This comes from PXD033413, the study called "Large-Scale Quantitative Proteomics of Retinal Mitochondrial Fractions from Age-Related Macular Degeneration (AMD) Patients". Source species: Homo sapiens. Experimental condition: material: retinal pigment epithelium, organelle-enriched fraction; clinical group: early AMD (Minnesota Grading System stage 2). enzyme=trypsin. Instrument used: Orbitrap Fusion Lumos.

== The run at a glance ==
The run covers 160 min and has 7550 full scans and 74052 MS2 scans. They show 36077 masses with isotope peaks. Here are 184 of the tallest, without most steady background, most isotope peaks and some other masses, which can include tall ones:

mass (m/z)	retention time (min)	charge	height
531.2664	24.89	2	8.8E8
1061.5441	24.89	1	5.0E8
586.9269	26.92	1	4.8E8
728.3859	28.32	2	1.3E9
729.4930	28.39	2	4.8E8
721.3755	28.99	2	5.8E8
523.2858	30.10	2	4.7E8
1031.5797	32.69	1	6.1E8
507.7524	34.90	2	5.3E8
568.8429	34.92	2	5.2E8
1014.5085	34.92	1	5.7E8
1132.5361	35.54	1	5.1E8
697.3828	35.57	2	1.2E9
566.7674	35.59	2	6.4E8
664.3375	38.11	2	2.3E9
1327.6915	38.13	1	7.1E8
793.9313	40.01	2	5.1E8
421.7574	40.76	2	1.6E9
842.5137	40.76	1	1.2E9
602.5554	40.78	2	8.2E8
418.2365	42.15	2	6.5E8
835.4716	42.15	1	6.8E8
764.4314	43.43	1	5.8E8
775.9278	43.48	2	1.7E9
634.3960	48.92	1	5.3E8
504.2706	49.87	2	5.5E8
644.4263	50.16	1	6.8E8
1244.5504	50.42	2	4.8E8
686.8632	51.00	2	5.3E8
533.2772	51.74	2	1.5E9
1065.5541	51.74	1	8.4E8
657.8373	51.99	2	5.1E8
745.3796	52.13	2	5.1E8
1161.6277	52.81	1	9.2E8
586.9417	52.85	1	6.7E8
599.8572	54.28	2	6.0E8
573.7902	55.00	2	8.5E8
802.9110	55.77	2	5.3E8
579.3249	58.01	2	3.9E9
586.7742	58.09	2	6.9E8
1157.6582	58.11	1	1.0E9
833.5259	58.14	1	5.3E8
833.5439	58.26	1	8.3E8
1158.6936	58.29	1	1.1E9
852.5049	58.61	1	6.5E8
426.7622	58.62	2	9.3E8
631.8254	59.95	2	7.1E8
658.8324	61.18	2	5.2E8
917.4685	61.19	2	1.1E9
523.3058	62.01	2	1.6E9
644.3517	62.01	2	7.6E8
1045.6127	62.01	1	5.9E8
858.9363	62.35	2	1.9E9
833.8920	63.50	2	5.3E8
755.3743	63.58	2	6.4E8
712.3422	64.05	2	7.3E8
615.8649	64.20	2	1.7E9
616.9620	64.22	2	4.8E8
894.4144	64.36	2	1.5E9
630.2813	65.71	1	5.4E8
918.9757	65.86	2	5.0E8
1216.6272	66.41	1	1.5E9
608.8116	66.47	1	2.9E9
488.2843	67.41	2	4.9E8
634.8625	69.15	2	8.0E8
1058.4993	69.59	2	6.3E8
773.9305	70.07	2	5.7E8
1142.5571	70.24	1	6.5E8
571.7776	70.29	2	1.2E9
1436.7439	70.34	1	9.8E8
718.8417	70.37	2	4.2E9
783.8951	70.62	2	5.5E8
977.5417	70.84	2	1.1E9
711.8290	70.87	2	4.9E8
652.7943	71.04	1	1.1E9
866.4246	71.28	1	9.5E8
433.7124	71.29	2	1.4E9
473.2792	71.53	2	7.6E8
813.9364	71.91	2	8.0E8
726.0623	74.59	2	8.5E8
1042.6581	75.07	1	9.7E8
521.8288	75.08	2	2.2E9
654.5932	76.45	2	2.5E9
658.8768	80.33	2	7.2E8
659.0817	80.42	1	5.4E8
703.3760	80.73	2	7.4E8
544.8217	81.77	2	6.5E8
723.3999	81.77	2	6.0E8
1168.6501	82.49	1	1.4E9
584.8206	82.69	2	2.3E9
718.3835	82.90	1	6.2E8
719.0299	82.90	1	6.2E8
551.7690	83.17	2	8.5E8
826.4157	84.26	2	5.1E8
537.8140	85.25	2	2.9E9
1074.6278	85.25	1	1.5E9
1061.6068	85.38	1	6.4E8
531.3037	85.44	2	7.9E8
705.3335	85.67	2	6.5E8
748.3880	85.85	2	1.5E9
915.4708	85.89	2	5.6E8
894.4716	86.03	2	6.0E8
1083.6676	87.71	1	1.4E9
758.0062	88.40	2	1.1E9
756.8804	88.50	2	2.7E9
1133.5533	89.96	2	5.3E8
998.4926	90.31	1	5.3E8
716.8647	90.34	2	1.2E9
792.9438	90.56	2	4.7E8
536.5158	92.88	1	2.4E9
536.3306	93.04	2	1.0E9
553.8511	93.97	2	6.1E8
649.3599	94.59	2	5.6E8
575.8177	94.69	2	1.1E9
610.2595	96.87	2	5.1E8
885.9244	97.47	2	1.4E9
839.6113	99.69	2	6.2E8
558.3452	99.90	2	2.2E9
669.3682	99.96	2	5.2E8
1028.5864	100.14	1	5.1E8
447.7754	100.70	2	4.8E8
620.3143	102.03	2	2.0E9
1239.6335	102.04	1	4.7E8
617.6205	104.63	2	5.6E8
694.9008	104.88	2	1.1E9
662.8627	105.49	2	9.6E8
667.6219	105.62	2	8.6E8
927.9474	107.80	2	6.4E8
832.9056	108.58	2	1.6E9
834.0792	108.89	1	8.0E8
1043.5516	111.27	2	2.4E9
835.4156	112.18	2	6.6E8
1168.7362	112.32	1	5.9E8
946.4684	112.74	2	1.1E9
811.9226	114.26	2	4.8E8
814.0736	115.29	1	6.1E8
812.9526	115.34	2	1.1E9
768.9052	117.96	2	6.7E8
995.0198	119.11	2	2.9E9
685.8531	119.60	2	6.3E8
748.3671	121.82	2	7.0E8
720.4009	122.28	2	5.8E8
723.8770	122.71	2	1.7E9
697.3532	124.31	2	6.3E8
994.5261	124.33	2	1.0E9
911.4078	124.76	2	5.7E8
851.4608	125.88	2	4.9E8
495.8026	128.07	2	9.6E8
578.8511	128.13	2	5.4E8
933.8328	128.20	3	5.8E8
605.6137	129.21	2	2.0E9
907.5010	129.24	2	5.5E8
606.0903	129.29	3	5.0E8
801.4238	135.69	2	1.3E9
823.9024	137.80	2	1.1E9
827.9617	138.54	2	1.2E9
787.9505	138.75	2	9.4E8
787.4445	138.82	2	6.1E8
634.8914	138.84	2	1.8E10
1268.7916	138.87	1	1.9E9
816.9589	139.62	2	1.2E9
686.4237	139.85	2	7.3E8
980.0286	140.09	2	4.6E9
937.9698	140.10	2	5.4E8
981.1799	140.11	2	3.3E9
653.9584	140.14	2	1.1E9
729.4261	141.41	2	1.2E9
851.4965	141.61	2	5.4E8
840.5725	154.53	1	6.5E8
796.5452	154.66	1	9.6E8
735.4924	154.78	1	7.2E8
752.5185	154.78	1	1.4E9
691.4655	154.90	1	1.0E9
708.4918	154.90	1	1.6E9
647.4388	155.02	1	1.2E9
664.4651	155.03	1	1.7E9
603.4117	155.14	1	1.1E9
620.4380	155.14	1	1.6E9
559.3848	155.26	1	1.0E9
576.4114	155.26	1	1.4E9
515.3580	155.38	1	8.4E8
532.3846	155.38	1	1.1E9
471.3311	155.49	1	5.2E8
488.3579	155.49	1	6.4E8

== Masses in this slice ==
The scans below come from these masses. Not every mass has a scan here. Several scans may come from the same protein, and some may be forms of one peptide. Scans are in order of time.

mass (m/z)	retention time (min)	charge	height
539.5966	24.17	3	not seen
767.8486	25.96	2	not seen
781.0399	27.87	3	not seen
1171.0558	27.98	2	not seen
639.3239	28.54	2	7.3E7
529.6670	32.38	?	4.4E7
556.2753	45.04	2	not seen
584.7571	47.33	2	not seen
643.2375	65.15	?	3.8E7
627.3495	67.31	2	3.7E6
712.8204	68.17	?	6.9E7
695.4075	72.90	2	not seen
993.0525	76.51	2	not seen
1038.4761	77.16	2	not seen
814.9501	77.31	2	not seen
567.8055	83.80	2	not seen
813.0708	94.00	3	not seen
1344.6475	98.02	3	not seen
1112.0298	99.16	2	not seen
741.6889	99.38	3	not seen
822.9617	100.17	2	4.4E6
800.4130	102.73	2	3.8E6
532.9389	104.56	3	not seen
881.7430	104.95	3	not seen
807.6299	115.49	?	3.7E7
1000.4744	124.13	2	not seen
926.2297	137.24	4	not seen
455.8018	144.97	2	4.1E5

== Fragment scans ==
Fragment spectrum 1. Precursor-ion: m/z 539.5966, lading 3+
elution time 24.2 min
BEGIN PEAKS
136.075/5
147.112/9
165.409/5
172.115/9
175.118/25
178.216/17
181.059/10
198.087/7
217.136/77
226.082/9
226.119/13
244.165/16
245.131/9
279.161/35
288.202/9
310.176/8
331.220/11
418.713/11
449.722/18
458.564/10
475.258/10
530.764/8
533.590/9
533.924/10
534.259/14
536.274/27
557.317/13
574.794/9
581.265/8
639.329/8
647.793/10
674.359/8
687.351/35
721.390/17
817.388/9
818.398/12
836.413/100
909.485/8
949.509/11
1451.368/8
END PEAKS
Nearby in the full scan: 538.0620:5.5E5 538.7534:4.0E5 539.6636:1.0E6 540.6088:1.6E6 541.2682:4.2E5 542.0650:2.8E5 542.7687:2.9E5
Marked peaks: 175.118 = y1 | 226.082 = b2-H2O | 279.161 = y4^2+ | 331.220 = y2 | 449.722 = y7^2+ | 533.590 = prec-H2O^3+ | 533.924 = prec-NH3^3+ | 534.259 = prec-NH3^3+ M+1 | 557.317 = y4 | 574.794 = y9^2+ | 687.351 = y11^2+
Interpretation: QDPQLHPEDPERR (confidence 0.99)
From: Large ribosomal subunit protein bL28m (MRPL28, Q13084)

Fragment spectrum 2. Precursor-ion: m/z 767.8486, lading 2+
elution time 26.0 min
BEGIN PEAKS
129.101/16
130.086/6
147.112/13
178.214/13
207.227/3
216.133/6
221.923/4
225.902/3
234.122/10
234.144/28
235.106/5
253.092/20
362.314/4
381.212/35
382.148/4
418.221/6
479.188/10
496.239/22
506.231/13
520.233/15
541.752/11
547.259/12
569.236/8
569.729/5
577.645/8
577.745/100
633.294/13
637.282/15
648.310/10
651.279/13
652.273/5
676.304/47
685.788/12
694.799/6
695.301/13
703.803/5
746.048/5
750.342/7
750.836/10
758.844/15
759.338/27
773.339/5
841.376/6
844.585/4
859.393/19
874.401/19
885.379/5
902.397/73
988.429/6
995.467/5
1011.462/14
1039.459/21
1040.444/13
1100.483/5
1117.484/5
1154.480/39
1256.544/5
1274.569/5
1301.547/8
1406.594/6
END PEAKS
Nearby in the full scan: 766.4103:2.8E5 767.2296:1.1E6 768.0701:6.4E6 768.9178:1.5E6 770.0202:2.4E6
Marked peaks: 129.101 = y1-H2O | 130.086 = y1-NH3 | 147.112 = y1 | 216.133 = y2-H2O | 234.122 = a2 | 234.144 = y2 | 235.106 = int(FS) | 253.092 = int(HD) | 381.212 = y3 | 418.221 = b3 | 479.188 = int(PEHD) | 496.239 = y4 | 520.233 = b8^2+ | 547.259 = b4 | 569.236 = b9-NH3^2+ | 577.745 = b9^2+ | 633.294 = y5 | 637.282 = y10^2+ | 648.310 = a5 | 651.279 = b10^2+ | 676.304 = b5 | 685.788 = b11-H2O^2+ | 694.799 = b11^2+ | 758.844 = prec-H2O^2+ | 759.338 = prec-NH3^2+ | 841.376 = y7-H2O | 859.393 = y7 | 874.401 = a7 | 885.379 = b7-NH3 | 902.397 = b7 | 988.429 = y8 | 1011.462 = a8 | 1039.459 = b8 | 1117.484 = y9 | 1154.480 = b9 | 1256.544 = y10-NH3 | 1301.547 = b10
Interpretation: NFREEPEHDFSK (confidence 0.99)
From: Transforming acidic coiled-coil-containing protein 1 (TACC1, O75410)

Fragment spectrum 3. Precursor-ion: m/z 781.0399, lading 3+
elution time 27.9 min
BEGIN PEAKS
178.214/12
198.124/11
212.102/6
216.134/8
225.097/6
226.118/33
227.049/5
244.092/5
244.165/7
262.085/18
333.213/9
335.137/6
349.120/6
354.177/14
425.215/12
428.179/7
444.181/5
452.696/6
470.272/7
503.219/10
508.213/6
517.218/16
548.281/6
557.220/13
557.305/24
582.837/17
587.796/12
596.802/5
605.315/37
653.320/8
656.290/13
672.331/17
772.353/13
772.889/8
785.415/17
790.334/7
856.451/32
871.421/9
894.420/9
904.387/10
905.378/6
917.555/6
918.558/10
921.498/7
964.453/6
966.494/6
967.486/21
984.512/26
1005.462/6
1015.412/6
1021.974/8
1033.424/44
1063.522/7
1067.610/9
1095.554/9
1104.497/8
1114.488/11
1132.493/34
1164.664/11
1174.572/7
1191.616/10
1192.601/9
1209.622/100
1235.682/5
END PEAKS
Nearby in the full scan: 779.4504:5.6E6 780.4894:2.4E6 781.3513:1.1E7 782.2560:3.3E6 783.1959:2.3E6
Marked peaks: 198.124 = int(PQ-CO) | 216.134 = int(SK) | 225.097 = int(SH) | 226.118 = int(PQ) | 244.092 = int(EN) | 262.085 = b2 | 333.213 = y3 | 349.120 = b3 | 354.177 = int(PQQ) | 425.215 = int(PQQA) | 428.179 = int(PSEN) | 444.181 = b8-NH3^2+ | 452.696 = b8^2+ | 470.272 = y4 | 508.213 = b9-H2O^2+ | 517.218 = b9^2+ | 557.220 = int(PSENE) | 557.305 = y5 | 596.802 = y11-NH3^2+ | 605.315 = y11^2+ | 656.290 = int(PSENEV) | 672.331 = y6 | 785.415 = y7 | 790.334 = b7 | 856.451 = y8 | 904.387 = b8 | 966.494 = y9-H2O | 967.486 = y9-NH3 | 984.512 = y9 | 1015.412 = b9-H2O | 1033.424 = b9 | 1104.497 = a10 | 1114.488 = b10-H2O | 1132.493 = b10 | 1191.616 = y11-H2O | 1192.601 = y11-NH3 | 1209.622 = y11
Interpretation: TC(cam)SKPSENEVPQQAIDSHSVK (confidence 0.99)
From: Transforming acidic coiled-coil-containing protein 1 (TACC1, O75410)

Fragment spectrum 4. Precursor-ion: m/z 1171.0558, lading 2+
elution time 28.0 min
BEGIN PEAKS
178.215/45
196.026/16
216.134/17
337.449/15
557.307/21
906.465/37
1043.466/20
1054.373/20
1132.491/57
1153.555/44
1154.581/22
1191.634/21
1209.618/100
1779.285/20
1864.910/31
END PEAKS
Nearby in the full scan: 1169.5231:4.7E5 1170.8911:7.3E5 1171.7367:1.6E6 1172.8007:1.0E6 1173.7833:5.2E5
The same neutral mass as scan 3, in a different charge state and at about the same time. The peaks in common include that scan's b10, y5 and y11.
Marked peaks: 216.134 = int(SK) | 557.307 = y5 | 1132.491 = b10 | 1191.634 = y11-H2O | 1209.618 = y11 | 1864.910 = y17
Interpretation: TC(cam)SKPSENEVPQQAIDSHSVK (confidence 0.60)
From: Transforming acidic coiled-coil-containing protein 1 (TACC1, O75410), if the peptide is right

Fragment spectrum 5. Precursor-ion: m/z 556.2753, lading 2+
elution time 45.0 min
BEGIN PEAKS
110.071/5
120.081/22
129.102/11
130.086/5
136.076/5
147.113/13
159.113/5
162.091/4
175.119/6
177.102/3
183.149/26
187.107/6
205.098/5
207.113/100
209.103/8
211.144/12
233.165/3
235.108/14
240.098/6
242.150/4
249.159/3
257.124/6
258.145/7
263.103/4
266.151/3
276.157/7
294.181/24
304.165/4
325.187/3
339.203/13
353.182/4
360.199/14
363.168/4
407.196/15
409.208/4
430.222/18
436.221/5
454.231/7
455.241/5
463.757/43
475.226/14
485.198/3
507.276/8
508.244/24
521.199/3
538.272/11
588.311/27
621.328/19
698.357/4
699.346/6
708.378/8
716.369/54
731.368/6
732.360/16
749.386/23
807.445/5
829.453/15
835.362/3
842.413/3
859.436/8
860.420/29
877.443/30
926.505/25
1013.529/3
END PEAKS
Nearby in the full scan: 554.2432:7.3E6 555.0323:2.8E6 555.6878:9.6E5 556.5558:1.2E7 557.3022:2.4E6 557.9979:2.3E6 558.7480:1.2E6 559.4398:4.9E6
Marked peaks: 120.081 = F immonium | 129.102 = y1-H2O | 130.086 = y1-NH3 | 147.113 = y1 | 207.113 = a2 | 235.108 = b2 | 242.150 = int(QL) | 257.124 = int(QQ) | 258.145 = y2-H2O | 276.157 = y2 | 363.168 = b3 | 407.196 = y3 | 430.222 = y7-H2O^2+ | 508.244 = y4 | 621.328 = y5 | 731.368 = y6-H2O | 732.360 = y6-NH3 | 749.386 = y6 | 859.436 = y7-H2O | 860.420 = y7-NH3 | 877.443 = y7
Interpretation: SFQQLTMEK (confidence 0.99)
From: Transforming acidic coiled-coil-containing protein 1 (TACC1, O75410)
Probably mixed in: VSPIQIDGAGR, charge 2, m/z 556.81; its peaks: 175.119 = y1 | 187.107 = b2 | 360.199 = y4 | 475.226 = y5 | 588.311 = y6 | 716.369 = y7 | 829.453 = y8 | 926.505 = y9

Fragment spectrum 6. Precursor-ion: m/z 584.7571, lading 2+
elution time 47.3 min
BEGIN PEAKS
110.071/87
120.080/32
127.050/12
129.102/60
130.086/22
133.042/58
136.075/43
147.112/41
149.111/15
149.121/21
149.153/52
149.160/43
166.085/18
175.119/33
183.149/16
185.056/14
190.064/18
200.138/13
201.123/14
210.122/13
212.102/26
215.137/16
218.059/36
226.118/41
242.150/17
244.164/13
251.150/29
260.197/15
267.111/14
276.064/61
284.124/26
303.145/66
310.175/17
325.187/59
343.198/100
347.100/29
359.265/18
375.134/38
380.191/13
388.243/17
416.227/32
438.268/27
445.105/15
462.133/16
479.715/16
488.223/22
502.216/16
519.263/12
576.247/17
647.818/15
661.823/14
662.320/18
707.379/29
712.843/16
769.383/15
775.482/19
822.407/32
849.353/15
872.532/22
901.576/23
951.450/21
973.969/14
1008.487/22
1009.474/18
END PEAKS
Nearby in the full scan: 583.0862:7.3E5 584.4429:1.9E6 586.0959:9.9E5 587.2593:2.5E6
Marked peaks: 110.071 = H immonium | 120.080 = F immonium | 133.042 = a1 | 136.075 = Y immonium | 166.085 = y1 | 190.064 = a2 | 218.059 = b2 | 303.145 = y2 | 347.100 = b3 | 416.227 = y3 | 462.133 = b4 | 502.216 = b8^2+ | 576.247 = prec-NH3^2+ | 707.379 = y5 | 822.407 = y6 | 849.353 = b7-NH3 | 951.450 = y7 | 1008.487 = y8
Interpretation: C(cam)GEDYKLHF (confidence 0.99)
From: Calnexin (CANX, P27824) (or a close relative)

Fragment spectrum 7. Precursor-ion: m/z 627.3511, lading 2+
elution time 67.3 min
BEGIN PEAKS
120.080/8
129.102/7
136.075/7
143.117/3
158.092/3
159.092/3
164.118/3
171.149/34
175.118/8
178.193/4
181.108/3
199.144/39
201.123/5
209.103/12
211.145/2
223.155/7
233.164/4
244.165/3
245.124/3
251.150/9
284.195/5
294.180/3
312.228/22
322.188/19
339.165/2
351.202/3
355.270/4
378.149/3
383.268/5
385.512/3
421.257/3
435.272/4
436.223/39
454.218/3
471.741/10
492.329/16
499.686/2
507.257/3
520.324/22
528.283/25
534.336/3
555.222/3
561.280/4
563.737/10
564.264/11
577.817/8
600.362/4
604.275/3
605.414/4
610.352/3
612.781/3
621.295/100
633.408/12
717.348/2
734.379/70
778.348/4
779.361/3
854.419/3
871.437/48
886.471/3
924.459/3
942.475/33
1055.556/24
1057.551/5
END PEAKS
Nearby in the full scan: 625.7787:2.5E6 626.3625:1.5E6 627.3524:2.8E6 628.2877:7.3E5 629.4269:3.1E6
Marked peaks: 158.092 = y1-NH3 | 171.149 = a2 | 175.118 = y1 | 181.108 = int(AH-CO) | 199.144 = b2 | 209.103 = int(AH) | 223.155 = int(HL-CO) | 245.124 = y2-NH3 | 251.150 = int(HL) | 284.195 = int(VLA) | 312.228 = b3 | 322.188 = int(LAH) | 355.270 = a4 | 383.268 = b4 | 421.257 = int(VLAH) | 435.272 = int(LAHL) | 436.223 = y9^2+ | 471.741 = y10^2+ | 492.329 = a5 | 507.257 = y5 | 520.324 = b5 | 528.283 = y11^2+ | 577.817 = y12^2+ | 605.414 = a6 | 621.295 = y7 | 633.408 = b6 | 717.348 = y8-NH3 | 734.379 = y8 | 854.419 = y9-NH3 | 871.437 = y9 | 924.459 = y10-H2O | 942.475 = y10 | 1055.556 = y11
Interpretation: VVLAHLGGGSTSR (confidence 0.99)
From: Dolichyl-diphosphooligosaccharide--protein glycosyltransferase subunit 1 (RPN1, P04843)

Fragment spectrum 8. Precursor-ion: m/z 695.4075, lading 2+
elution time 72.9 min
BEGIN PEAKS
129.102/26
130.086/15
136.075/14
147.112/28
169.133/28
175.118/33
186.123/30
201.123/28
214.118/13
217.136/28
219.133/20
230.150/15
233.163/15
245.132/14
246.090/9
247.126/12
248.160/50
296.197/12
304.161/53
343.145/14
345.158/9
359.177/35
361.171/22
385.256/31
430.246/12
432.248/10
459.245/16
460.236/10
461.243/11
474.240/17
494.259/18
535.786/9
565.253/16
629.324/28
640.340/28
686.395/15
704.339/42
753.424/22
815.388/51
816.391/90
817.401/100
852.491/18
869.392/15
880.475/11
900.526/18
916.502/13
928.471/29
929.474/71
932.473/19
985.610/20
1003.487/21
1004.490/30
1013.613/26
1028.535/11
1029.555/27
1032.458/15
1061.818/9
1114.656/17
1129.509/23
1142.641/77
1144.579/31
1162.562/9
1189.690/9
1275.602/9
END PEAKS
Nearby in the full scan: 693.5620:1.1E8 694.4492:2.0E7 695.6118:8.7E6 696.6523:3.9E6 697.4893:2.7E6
Marked peaks: 129.102 = y1-H2O | 130.086 = y1-NH3 | 147.112 = y1 | 201.123 = b2 | 230.150 = y2-H2O | 248.160 = y2 | 296.197 = b3-H2O | 686.395 = prec-H2O^2+ | 900.526 = b8 | 985.610 = a9 | 1013.613 = b9 | 1189.690 = y10
Interpretation: ISIVRPFSIETK (confidence 0.90)
From: Transforming acidic coiled-coil-containing protein 1 (TACC1, O75410)

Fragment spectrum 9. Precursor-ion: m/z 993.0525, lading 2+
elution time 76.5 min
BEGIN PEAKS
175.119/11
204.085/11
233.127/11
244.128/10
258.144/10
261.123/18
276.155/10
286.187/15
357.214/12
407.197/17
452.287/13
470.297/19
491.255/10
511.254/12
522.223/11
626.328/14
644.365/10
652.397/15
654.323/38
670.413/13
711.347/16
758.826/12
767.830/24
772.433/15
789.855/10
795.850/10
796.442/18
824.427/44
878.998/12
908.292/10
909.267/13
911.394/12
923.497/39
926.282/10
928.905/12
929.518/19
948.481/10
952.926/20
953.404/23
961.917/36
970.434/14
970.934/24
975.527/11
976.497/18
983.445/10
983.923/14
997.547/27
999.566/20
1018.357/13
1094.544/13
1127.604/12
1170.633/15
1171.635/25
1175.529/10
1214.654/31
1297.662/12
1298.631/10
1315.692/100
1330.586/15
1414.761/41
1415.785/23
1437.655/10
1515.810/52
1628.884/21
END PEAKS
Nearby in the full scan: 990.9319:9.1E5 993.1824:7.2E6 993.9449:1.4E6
Marked peaks: 175.119 = y1 | 357.214 = b3 | 452.287 = b4-H2O | 470.297 = b4 | 644.365 = y5 | 652.397 = b6-H2O | 670.413 = b6 | 772.433 = y6 | 878.998 = y15^2+ | 999.566 = y8 | 1127.604 = y9 | 1214.654 = y10 | 1315.692 = y11 | 1414.761 = y12 | 1515.810 = y13 | 1628.884 = y14
Interpretation: LDKLTVTSQNLQLENLR (confidence 0.99)
From: HLA class II histocompatibility antigen gamma chain (CD74, P04233)

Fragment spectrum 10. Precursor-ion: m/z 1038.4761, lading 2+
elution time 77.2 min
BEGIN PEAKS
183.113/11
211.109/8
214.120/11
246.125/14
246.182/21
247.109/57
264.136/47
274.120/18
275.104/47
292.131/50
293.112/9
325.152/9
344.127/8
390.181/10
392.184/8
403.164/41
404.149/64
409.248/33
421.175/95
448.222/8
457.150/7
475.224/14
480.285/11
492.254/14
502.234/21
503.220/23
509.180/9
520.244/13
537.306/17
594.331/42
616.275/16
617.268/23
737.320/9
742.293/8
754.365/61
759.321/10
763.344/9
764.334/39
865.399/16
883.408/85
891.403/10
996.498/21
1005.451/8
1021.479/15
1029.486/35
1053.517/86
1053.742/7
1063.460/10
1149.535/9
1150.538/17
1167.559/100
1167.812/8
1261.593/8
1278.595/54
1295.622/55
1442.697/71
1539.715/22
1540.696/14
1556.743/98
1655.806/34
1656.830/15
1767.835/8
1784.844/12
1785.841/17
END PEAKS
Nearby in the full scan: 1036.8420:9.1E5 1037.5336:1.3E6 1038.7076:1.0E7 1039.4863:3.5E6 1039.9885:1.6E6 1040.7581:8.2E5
Marked peaks: 214.120 = int(VN) | 246.182 = y2 | 264.136 = a2 | 274.120 = b2-H2O | 275.104 = b2-NH3 | 292.131 = b2 | 390.181 = int(NFQ) | 392.184 = int(YEV) | 403.164 = b3-H2O | 404.149 = b3-NH3 | 409.248 = y3 | 421.175 = b3 | 480.285 = y4 | 492.254 = a4 | 502.234 = b4-H2O | 503.220 = b4-NH3 | 520.244 = b4 | 537.306 = y5 | 594.331 = y6 | 616.275 = b5-H2O | 617.268 = b5-NH3 | 754.365 = y7 | 763.344 = b6-H2O | 764.334 = b6-NH3 | 865.399 = y8-H2O | 883.408 = y8 | 891.403 = b7-H2O | 996.498 = y9 | 1005.451 = b8-H2O | 1029.486 = prec-H2O^2+ | 1053.517 = y10 | 1063.460 = b9-NH3 | 1149.535 = y11-H2O | 1150.538 = y11-NH3 | 1167.559 = y11 | 1278.595 = y12-NH3 | 1295.622 = y12 | 1442.697 = y13 | 1539.715 = y14-NH3 | 1556.743 = y14 | 1655.806 = y15 | 1767.835 = y16-NH3 | 1784.844 = y16 | 1785.841 = y16 M+1
Interpretation: QYEVNFQNGIEC(cam)GGAYVK (confidence 0.99)
From: Calnexin (CANX, P27824)

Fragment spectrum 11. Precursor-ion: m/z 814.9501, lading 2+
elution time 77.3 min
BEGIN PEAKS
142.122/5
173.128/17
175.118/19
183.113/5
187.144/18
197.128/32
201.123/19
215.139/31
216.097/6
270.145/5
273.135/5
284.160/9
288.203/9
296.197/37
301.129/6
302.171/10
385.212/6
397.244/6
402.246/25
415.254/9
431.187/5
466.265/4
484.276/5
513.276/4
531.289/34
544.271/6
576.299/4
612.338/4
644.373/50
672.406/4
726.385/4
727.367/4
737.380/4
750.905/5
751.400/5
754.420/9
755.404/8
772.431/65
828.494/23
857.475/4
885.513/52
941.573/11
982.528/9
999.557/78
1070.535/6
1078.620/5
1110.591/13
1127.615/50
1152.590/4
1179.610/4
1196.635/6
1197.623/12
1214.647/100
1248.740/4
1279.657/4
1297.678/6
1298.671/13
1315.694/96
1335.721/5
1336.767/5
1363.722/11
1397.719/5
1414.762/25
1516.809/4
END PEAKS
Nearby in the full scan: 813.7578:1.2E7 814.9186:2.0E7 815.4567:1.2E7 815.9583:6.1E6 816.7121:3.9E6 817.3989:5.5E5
Relative to scan 9, this peptide measures about 356.20 Da lighter. Recurring here: scan 9's y1, y5, y6, y8, y9, y10, y11 and y12.
Marked peaks: 173.128 = int(TV-CO) | 175.118 = y1 | 183.113 = int(TV-H2O) | 187.144 = a2 | 197.128 = b2-H2O | 201.123 = int(TV) | 215.139 = b2 | 216.097 = int(SQ) | 284.160 = int(TVT-H2O) | 288.203 = y2 | 296.197 = b3-H2O | 302.171 = int(TVT) | 397.244 = b4-H2O | 402.246 = y3 | 415.254 = b4 | 431.187 = int(TSQN) | 484.276 = b5-H2O | 513.276 = y4-H2O | 531.289 = y4 | 612.338 = b6-H2O | 644.373 = y5 | 727.367 = b7-NH3 | 754.420 = y6-H2O | 755.404 = y6-NH3 | 772.431 = y6 | 857.475 = b8 | 885.513 = y7 | 982.528 = y8-NH3 | 999.557 = y8 | 1110.591 = y9-NH3 | 1127.615 = y9 | 1196.635 = y10-H2O | 1197.623 = y10-NH3 | 1214.647 = y10 | 1297.678 = y11-H2O | 1298.671 = y11-NH3 | 1315.694 = y11 | 1414.762 = y12
Interpretation: LTVTSQNLQLENLR (confidence 0.99)
From: HLA class II histocompatibility antigen gamma chain (CD74, P04233)

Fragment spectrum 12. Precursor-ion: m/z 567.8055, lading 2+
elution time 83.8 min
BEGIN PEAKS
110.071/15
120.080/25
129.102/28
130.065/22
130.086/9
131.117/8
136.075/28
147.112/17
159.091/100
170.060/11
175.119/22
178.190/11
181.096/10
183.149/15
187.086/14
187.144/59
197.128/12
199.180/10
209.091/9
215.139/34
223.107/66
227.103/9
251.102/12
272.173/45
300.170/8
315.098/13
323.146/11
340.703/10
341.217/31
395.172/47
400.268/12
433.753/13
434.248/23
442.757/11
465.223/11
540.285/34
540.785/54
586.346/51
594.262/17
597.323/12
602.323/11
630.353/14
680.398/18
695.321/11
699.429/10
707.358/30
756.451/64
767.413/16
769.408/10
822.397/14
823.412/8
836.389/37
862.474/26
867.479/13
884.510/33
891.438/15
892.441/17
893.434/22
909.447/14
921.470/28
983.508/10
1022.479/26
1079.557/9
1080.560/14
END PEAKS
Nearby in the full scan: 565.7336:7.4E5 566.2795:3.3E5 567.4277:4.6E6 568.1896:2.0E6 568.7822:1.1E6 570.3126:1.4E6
Marked peaks: 136.075 = Y immonium | 159.091 = W immonium | 175.119 = y1 | 223.107 = a2 | 251.102 = b2 | 272.173 = y2 | 400.268 = y3 | 434.248 = y7-NH3^2+ | 442.757 = y7^2+ | 586.346 = y4 | 699.429 = y5 | 756.451 = y6 | 867.479 = y7-NH3 | 884.510 = y7
Interpretation: SYQGIWKPR (confidence 0.99)
From: Calnexin (CANX, P27824)

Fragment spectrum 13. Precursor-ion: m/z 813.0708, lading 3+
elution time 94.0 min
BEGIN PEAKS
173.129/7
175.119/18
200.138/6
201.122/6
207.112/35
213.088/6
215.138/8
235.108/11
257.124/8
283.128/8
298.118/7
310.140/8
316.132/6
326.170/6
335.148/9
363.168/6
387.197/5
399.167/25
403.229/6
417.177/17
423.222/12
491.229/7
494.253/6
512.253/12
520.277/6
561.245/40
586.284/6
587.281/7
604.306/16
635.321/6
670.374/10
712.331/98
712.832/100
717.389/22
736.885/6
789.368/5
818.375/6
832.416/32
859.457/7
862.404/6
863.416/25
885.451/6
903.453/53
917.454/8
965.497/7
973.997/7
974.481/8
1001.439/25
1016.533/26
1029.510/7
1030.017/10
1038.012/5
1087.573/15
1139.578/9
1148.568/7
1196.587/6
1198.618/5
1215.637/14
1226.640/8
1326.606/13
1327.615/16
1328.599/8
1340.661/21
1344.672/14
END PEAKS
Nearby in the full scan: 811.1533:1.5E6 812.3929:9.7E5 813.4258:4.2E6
Marked peaks: 175.119 = y1 | 207.112 = a2 | 235.108 = b2 | 363.168 = b3 | 403.229 = y3 | 491.229 = b4 | 587.281 = b5-NH3 | 604.306 = b5 | 717.389 = y6 | 736.885 = y13^2+ | 832.416 = y7 | 885.451 = y8-H2O | 903.453 = y8 | 917.454 = b16^2+ | 973.997 = y17^2+ | 974.481 = b17^2+ | 1016.533 = y9 | 1029.510 = y18-NH3^2+ | 1030.017 = y18-NH3^2+ M+1 | 1087.573 = y10 | 1198.618 = y11-NH3 | 1215.637 = y11 | 1344.672 = y12
Interpretation: SFQQLTMEKEQALADLNSVER (confidence 0.99)
From: Transforming acidic coiled-coil-containing protein 1 (TACC1, O75410)

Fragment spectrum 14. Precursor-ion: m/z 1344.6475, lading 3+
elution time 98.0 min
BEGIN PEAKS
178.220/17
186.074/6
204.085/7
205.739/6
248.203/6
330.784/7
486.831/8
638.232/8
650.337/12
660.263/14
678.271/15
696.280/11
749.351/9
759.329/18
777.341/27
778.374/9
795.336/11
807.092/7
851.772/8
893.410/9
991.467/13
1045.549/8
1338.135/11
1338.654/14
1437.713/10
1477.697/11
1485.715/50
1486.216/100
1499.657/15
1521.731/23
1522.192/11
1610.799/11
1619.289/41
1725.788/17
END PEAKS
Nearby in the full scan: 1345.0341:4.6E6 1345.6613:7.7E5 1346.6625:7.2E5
Marked peaks: 650.337 = y6 | 678.271 = b7-H2O | 696.280 = b7 | 777.341 = b8-H2O | 795.336 = b8 | 893.410 = y8 | 991.467 = b10 | 1338.135 = y23^2+ | 1338.654 = prec-H2O^3+ | 1485.715 = y26^2+ | 1486.216 = y26^2+ M+1 | 1499.657 = y13 | 1610.799 = y29-NH3^2+ | 1619.289 = y29^2+ | 1725.788 = y15
Interpretation: GSESATYVPVAPPTPAWQPEIKPEPAWHDQDETSSVK (confidence 0.90)
From: La-related protein 1 (LARP1, Q6PKG0)

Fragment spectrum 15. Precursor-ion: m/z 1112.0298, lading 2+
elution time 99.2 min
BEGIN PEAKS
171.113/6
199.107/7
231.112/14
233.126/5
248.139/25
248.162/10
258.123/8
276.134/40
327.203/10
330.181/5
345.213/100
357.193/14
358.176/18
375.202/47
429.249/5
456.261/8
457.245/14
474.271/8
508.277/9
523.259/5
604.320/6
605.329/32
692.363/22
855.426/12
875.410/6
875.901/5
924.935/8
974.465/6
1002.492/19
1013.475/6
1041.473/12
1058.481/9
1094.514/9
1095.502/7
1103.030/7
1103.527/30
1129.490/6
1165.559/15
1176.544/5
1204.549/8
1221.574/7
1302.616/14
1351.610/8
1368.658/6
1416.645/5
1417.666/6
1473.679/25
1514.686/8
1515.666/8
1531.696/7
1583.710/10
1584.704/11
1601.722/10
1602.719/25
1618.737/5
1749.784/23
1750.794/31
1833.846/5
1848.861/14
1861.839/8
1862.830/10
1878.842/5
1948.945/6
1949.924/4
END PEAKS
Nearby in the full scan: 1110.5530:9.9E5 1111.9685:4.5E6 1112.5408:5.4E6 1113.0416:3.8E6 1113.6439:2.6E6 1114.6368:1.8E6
Marked peaks: 171.113 = int(PT-CO) | 199.107 = int(PT) | 248.139 = a2 | 248.162 = y2 | 258.123 = b2-H2O | 276.134 = b2 | 327.203 = y3-H2O | 345.213 = y3 | 357.193 = b3-H2O | 358.176 = b3-NH3 | 375.202 = b3 | 456.261 = b4-H2O | 457.245 = b4-NH3 | 474.271 = b4 | 508.277 = y4 | 604.320 = b5-NH3 | 605.329 = y5 | 692.363 = y6 | 855.426 = y7 | 875.410 = y14^2+ | 924.935 = y15^2+ | 974.465 = y16^2+ | 1002.492 = y8 | 1041.473 = b9-NH3 | 1103.030 = prec-H2O^2+ | 1103.527 = prec-NH3^2+ | 1165.559 = y9 | 1204.549 = b10-NH3 | 1221.574 = b10 | 1302.616 = y10 | 1351.610 = b11-NH3 | 1416.645 = y11 | 1473.679 = y12 | 1514.686 = b12-NH3 | 1531.696 = b12 | 1584.704 = y13-H2O | 1601.722 = b13-NH3 | 1602.719 = y13 | 1618.737 = b13 | 1749.784 = y14 | 1750.794 = y14 M+1 | 1848.861 = y15 | 1861.839 = b15-NH3 | 1862.830 = b15-NH3 M+1 | 1878.842 = b15
Interpretation: QFVVFEGNHYFYSPYPTK (confidence 0.99)
From: Dolichyl-diphosphooligosaccharide--protein glycosyltransferase subunit 1 (RPN1, P04843)

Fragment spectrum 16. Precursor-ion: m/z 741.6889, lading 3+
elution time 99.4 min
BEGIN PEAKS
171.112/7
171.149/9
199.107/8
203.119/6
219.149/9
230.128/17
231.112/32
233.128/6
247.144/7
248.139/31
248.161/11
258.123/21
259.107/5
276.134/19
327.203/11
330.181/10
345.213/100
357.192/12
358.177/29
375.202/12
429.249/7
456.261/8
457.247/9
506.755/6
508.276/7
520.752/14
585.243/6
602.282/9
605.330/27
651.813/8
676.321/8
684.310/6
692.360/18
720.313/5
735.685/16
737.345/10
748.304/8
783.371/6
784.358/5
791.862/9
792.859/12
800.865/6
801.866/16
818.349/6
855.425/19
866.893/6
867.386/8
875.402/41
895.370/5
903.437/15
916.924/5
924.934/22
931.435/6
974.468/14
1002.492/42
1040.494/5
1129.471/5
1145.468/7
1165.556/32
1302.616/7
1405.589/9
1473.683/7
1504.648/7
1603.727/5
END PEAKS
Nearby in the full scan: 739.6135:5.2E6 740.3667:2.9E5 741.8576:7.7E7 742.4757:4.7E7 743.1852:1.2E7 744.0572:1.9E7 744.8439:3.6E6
The same neutral mass as scan 15, in a different charge state and at about the same time. Recurring here: that scan's y7, y8, y9, y10, y12, y14^2+, y15^2+ and y16^2+.
Marked peaks: 171.112 = int(PT-CO) | 199.107 = int(PT) | 219.149 = int(FV-CO) | 247.144 = int(FV) | 248.139 = a2 | 248.161 = y2 | 258.123 = b2-H2O | 259.107 = b2-NH3 | 276.134 = b2 | 327.203 = y3-H2O | 345.213 = y3 | 357.192 = b3-H2O | 358.177 = b3-NH3 | 375.202 = b3 | 456.261 = b4-H2O | 457.247 = b4-NH3 | 508.276 = y4 | 520.752 = b9-H2O^2+ | 602.282 = b10-H2O^2+ | 605.330 = y5 | 651.813 = y10^2+ | 692.360 = y6 | 735.685 = prec-H2O^3+ | 737.345 = y12^2+ | 792.859 = y13-H2O^2+ | 800.865 = b13-H2O^2+ | 801.866 = y13^2+ | 855.425 = y7 | 866.893 = y14-NH3^2+ | 875.402 = y14^2+ | 903.437 = b8-H2O | 924.934 = y15^2+ | 974.468 = y16^2+ | 1002.492 = y8 | 1040.494 = b9-H2O | 1165.556 = y9 | 1302.616 = y10 | 1473.683 = y12
Interpretation: QFVVFEGNHYFYSPYPTK (confidence 0.99)
From: Dolichyl-diphosphooligosaccharide--protein glycosyltransferase subunit 1 (RPN1, P04843)

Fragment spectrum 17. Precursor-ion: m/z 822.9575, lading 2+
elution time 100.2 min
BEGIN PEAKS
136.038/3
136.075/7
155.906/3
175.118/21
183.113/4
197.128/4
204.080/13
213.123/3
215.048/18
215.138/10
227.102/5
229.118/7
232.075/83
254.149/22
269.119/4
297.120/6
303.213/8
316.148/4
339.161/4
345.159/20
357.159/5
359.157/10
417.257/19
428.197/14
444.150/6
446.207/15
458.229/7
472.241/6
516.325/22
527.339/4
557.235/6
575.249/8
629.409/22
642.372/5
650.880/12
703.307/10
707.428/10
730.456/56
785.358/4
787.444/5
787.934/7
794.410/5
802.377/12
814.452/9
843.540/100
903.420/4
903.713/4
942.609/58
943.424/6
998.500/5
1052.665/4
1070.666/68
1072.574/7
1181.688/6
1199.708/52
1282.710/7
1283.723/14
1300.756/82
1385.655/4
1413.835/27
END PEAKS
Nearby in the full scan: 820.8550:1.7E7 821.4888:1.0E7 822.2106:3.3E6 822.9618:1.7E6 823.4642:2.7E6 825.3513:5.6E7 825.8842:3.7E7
Marked peaks: 175.118 = y1 | 197.128 = int(IT-H2O) | 204.080 = a2 | 215.138 = int(IT) | 232.075 = b2 | 303.213 = y2 | 345.159 = b3 | 359.157 = int(TEQ) | 417.257 = y3 | 428.197 = b4-H2O | 446.207 = b4 | 472.241 = int(ITEQ) | 516.325 = y4 | 557.235 = b5-H2O | 575.249 = b5 | 629.409 = y5 | 642.372 = y11-NH3^2+ | 650.880 = y11^2+ | 703.307 = b6 | 707.428 = y12^2+ | 730.456 = y6 | 787.444 = y13^2+ | 802.377 = b7 | 814.452 = prec-NH3^2+ | 843.540 = y7 | 942.609 = y8 | 998.500 = b9-H2O | 1052.665 = y9-H2O | 1070.666 = y9 | 1199.708 = y10 | 1283.723 = y11-NH3 | 1300.756 = y11 | 1413.835 = y12
Interpretation: AC(cam)ITEQVLTLVNKR (confidence 0.99)
From: Dolichyl-diphosphooligosaccharide--protein glycosyltransferase subunit 1 (RPN1, P04843)

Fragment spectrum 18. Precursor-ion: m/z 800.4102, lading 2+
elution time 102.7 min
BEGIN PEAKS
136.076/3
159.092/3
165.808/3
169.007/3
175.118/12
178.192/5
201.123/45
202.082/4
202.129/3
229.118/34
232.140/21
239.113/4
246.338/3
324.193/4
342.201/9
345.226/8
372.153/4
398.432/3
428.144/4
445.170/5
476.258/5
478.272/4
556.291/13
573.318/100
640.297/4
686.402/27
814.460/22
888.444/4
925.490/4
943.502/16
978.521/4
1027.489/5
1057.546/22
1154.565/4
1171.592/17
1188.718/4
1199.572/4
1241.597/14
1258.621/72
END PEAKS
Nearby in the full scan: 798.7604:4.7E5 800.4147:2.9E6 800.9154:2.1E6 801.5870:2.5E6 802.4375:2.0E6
Marked peaks: 175.118 = y1 | 201.123 = a2 | 202.082 = int(SN) | 202.129 = a2 M+1 | 229.118 = b2 | 232.140 = y2 | 324.193 = b3-H2O | 342.201 = b3 | 345.226 = y3 | 372.153 = int(NEQ) | 445.170 = int(SNNE) | 476.258 = y4 | 556.291 = y5-NH3 | 573.318 = y5 | 640.297 = b6-NH3 | 686.402 = y6 | 814.460 = y7 | 925.490 = y8-H2O | 943.502 = y8 | 1057.546 = y9 | 1154.565 = y10-NH3 | 1171.592 = y10 | 1241.597 = y11-NH3 | 1258.621 = y11
Interpretation: DLISNNEQLPMLGR (confidence 0.99)
From: HLA class II histocompatibility antigen gamma chain (CD74, P04233)

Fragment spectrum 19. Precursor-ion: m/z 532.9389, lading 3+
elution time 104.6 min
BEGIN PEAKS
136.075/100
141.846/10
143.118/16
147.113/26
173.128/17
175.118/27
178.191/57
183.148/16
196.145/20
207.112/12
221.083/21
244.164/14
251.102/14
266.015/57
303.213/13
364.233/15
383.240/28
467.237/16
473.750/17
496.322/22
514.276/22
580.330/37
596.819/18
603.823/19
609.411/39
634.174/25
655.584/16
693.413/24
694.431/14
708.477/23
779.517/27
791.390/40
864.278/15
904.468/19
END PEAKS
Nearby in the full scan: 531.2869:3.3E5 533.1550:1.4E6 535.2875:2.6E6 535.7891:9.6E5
Marked peaks: 147.113 = y1 | 364.233 = int(ILH) | 383.240 = y3 | 496.322 = y4 | 609.411 = y5 | 634.174 = b6 | 708.477 = y6 | 779.517 = y7
Interpretation: ADGDC(cam)DLAAVILHVK (confidence 0.99)
From: C-C motif chemokine 28 (CCL28, Q9NRJ3)

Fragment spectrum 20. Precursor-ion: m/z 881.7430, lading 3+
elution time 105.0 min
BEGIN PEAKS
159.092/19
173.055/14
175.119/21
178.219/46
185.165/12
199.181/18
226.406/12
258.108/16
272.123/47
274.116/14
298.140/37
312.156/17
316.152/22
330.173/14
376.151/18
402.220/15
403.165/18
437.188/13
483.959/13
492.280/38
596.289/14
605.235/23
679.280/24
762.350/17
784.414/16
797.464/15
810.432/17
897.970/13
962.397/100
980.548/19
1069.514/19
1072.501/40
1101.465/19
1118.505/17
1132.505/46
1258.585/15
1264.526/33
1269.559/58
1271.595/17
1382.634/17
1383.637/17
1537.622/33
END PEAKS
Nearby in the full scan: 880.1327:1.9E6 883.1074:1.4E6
Marked peaks: 173.055 = b2 | 175.119 = y1 | 272.123 = b3 | 376.151 = int(DPY) | 403.165 = int(C(cam)IE) | 679.280 = y5 | 762.350 = int(PYVC(cam)IE) | 962.397 = y8 | 1072.501 = y18^2+ | 1132.505 = y10 | 1269.559 = y11 | 1382.634 = y12 | 1383.637 = y12 M+1
Interpretation: GDVIDPYVC(cam)IEIHGIPADC(cam)SEQR (confidence 0.90)
From: Inactive phospholipase C-like protein 1 (PLCL1, Q15111)

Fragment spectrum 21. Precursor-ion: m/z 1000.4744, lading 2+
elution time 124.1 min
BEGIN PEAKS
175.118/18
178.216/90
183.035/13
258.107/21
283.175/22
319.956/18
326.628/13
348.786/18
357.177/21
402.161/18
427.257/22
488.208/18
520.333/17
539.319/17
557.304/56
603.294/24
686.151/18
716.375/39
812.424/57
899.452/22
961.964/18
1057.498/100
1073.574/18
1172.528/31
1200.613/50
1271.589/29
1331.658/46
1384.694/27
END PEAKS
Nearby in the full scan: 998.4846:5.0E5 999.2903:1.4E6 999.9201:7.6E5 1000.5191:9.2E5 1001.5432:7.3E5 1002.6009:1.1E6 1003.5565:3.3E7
Marked peaks: 175.118 = y1 | 357.177 = b3 | 488.208 = b4 | 603.294 = y5 | 716.375 = y6 | 1057.498 = y9 | 1172.528 = y10 | 1271.589 = y11 | 1384.694 = y12
Interpretation: DLQMQLVDPEDIPAMER (confidence 0.99)
From: Myomegalin (PDE4DIP, Q5VU43)
Probably mixed in: LAIQEIMSLTSPSAPPTSR, charge 2, m/z 1000.03; its peaks: 557.304 = y5 | 812.424 = y8 | 899.452 = y9 | 1331.658 = y13

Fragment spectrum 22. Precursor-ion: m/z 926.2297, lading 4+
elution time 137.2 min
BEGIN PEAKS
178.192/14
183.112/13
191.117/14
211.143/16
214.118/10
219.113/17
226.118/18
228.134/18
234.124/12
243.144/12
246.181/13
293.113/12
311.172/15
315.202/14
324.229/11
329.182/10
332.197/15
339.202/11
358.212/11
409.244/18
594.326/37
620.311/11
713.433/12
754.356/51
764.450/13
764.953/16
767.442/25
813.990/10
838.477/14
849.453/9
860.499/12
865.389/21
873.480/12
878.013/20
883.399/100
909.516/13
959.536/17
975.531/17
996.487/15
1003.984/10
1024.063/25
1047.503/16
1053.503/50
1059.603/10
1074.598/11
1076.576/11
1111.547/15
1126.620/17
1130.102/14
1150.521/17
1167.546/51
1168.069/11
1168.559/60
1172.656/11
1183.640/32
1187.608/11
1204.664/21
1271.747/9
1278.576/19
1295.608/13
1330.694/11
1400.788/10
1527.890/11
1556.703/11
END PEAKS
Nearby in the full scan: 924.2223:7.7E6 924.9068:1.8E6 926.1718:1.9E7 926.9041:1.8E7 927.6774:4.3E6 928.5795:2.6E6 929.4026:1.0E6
Against scan 10, this peptide measures about 1625.95 Da heavier. The peaks in common include that scan's y3, y6, y7, y8, y9, y10, y11 and y12.
Marked peaks: 211.143 = int(PL) | 214.118 = int(VN) | 228.134 = b2 | 243.144 = int(NK) | 246.181 = y2 | 293.113 = int(YE) | 324.229 = int(PLI) | 339.202 = b3-NH3 | 358.212 = int(PFL) | 409.244 = y3 | 594.326 = y6 | 620.311 = int(PFLFD) | 713.433 = b6 | 754.356 = y7 | 764.450 = b13^2+ | 764.953 = b13^2+ M+1 | 813.990 = b14^2+ | 860.499 = b7 | 865.389 = y8-H2O | 878.013 = b15^2+ | 883.399 = y8 | 959.536 = b16^2+ | 975.531 = b8 | 996.487 = y9 | 1024.063 = b17^2+ | 1053.503 = y10 | 1076.576 = b9 | 1150.521 = y11-NH3 | 1167.546 = y11 | 1168.559 = y11 M+1 | 1204.664 = b10 | 1278.576 = y12-NH3 | 1295.608 = y12 | 1527.890 = b13 | 1556.703 = y14
Interpretation: LNKPFLFDTKPLIVQYEVNFQNGIEC(cam)GGAYVK (confidence 0.99)
From: Calnexin (CANX, P27824)

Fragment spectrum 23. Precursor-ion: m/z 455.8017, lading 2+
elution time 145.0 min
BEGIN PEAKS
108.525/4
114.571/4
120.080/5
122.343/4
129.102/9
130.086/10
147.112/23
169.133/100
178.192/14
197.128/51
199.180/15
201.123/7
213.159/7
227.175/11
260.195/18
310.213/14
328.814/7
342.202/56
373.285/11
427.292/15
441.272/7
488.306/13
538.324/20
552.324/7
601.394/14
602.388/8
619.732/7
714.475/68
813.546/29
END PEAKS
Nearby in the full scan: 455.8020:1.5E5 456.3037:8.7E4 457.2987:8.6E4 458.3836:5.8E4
Marked peaks: 129.102 = y1-H2O | 130.086 = y1-NH3 | 147.112 = y1 | 169.133 = a2 | 197.128 = b2 | 199.180 = int(IL-CO) | 213.159 = int(VI) | 227.175 = int(IL) | 260.195 = y2 | 310.213 = b3 | 342.202 = int(ILD) | 373.285 = y3 | 441.272 = int(VILD) | 488.306 = y4 | 538.324 = b5 | 601.394 = y5 | 714.475 = y6 | 813.546 = y7
Interpretation: PVILDIIK (confidence 0.99)
From: Prosaposin (PSAP, P07602)

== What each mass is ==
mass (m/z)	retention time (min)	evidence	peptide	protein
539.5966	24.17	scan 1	QDPQLHPEDPERR	MRPL28
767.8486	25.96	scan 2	NFREEPEHDFSK	TACC1
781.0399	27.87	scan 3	TC(cam)SKPSENEVPQQAIDSHSVK	TACC1
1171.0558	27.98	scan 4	TC(cam)SKPSENEVPQQAIDSHSVK (uncertain)	TACC1, if the peptide is right
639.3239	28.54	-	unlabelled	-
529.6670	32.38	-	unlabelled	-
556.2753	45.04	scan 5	SFQQLTMEK	TACC1
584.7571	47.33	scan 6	C(cam)GEDYKLHF	CANX (or a close relative)
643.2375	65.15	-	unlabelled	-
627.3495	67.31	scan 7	VVLAHLGGGSTSR	RPN1
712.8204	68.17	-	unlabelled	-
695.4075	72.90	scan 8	ISIVRPFSIETK	TACC1
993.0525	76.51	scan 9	LDKLTVTSQNLQLENLR	CD74
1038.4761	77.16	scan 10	QYEVNFQNGIEC(cam)GGAYVK	CANX
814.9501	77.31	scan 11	LTVTSQNLQLENLR	CD74
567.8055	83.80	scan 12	SYQGIWKPR	CANX
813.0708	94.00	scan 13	SFQQLTMEKEQALADLNSVER	TACC1
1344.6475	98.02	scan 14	GSESATYVPVAPPTPAWQPEIKPEPAWHDQDETSSVK	LARP1
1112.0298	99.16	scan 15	QFVVFEGNHYFYSPYPTK	RPN1
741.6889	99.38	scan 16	QFVVFEGNHYFYSPYPTK	RPN1
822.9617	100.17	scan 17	AC(cam)ITEQVLTLVNKR	RPN1
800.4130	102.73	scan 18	DLISNNEQLPMLGR	CD74
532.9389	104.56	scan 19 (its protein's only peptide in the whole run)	ADGDC(cam)DLAAVILHVK	CCL28 (rests on one peptide)
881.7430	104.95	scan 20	GDVIDPYVC(cam)IEIHGIPADC(cam)SEQR	PLCL1
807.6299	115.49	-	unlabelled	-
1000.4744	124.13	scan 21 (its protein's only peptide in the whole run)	DLQMQLVDPEDIPAMER	PDE4DIP (rests on one peptide)
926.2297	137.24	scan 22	LNKPFLFDTKPLIVQYEVNFQNGIEC(cam)GGAYVK	CANX
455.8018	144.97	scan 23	PVILDIIK	PSAP

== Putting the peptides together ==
- Scans 2, 3, 5, 8 and 13: 5 peptides of Transforming acidic coiled-coil-containing protein 1 (TACC1, O75410). These scans cover residues 113-157 and 666-686 of its 805 residues. Scan 4 may belong here too.
- Scans 6, 10, 12 and 22: 4 peptides of Calnexin (CANX, P27824). These scans cover residues 135-166, 194-202 and 392-400 of its 592 residues. 1 of the peptides could also come from a close relative.
- Scans 7, 15, 16 and 17: 3 peptides of Dolichyl-diphosphooligosaccharide--protein glycosyltransferase subunit 1 (RPN1, P04843). These scans cover residues 53-65, 152-169 and 476-489 of its 607 residues.
- Scans 9, 11 and 18: 3 peptides of HLA class II histocompatibility antigen gamma chain (CD74, P04233). These scans cover residues 22-35 and 78-94 of its 296 residues.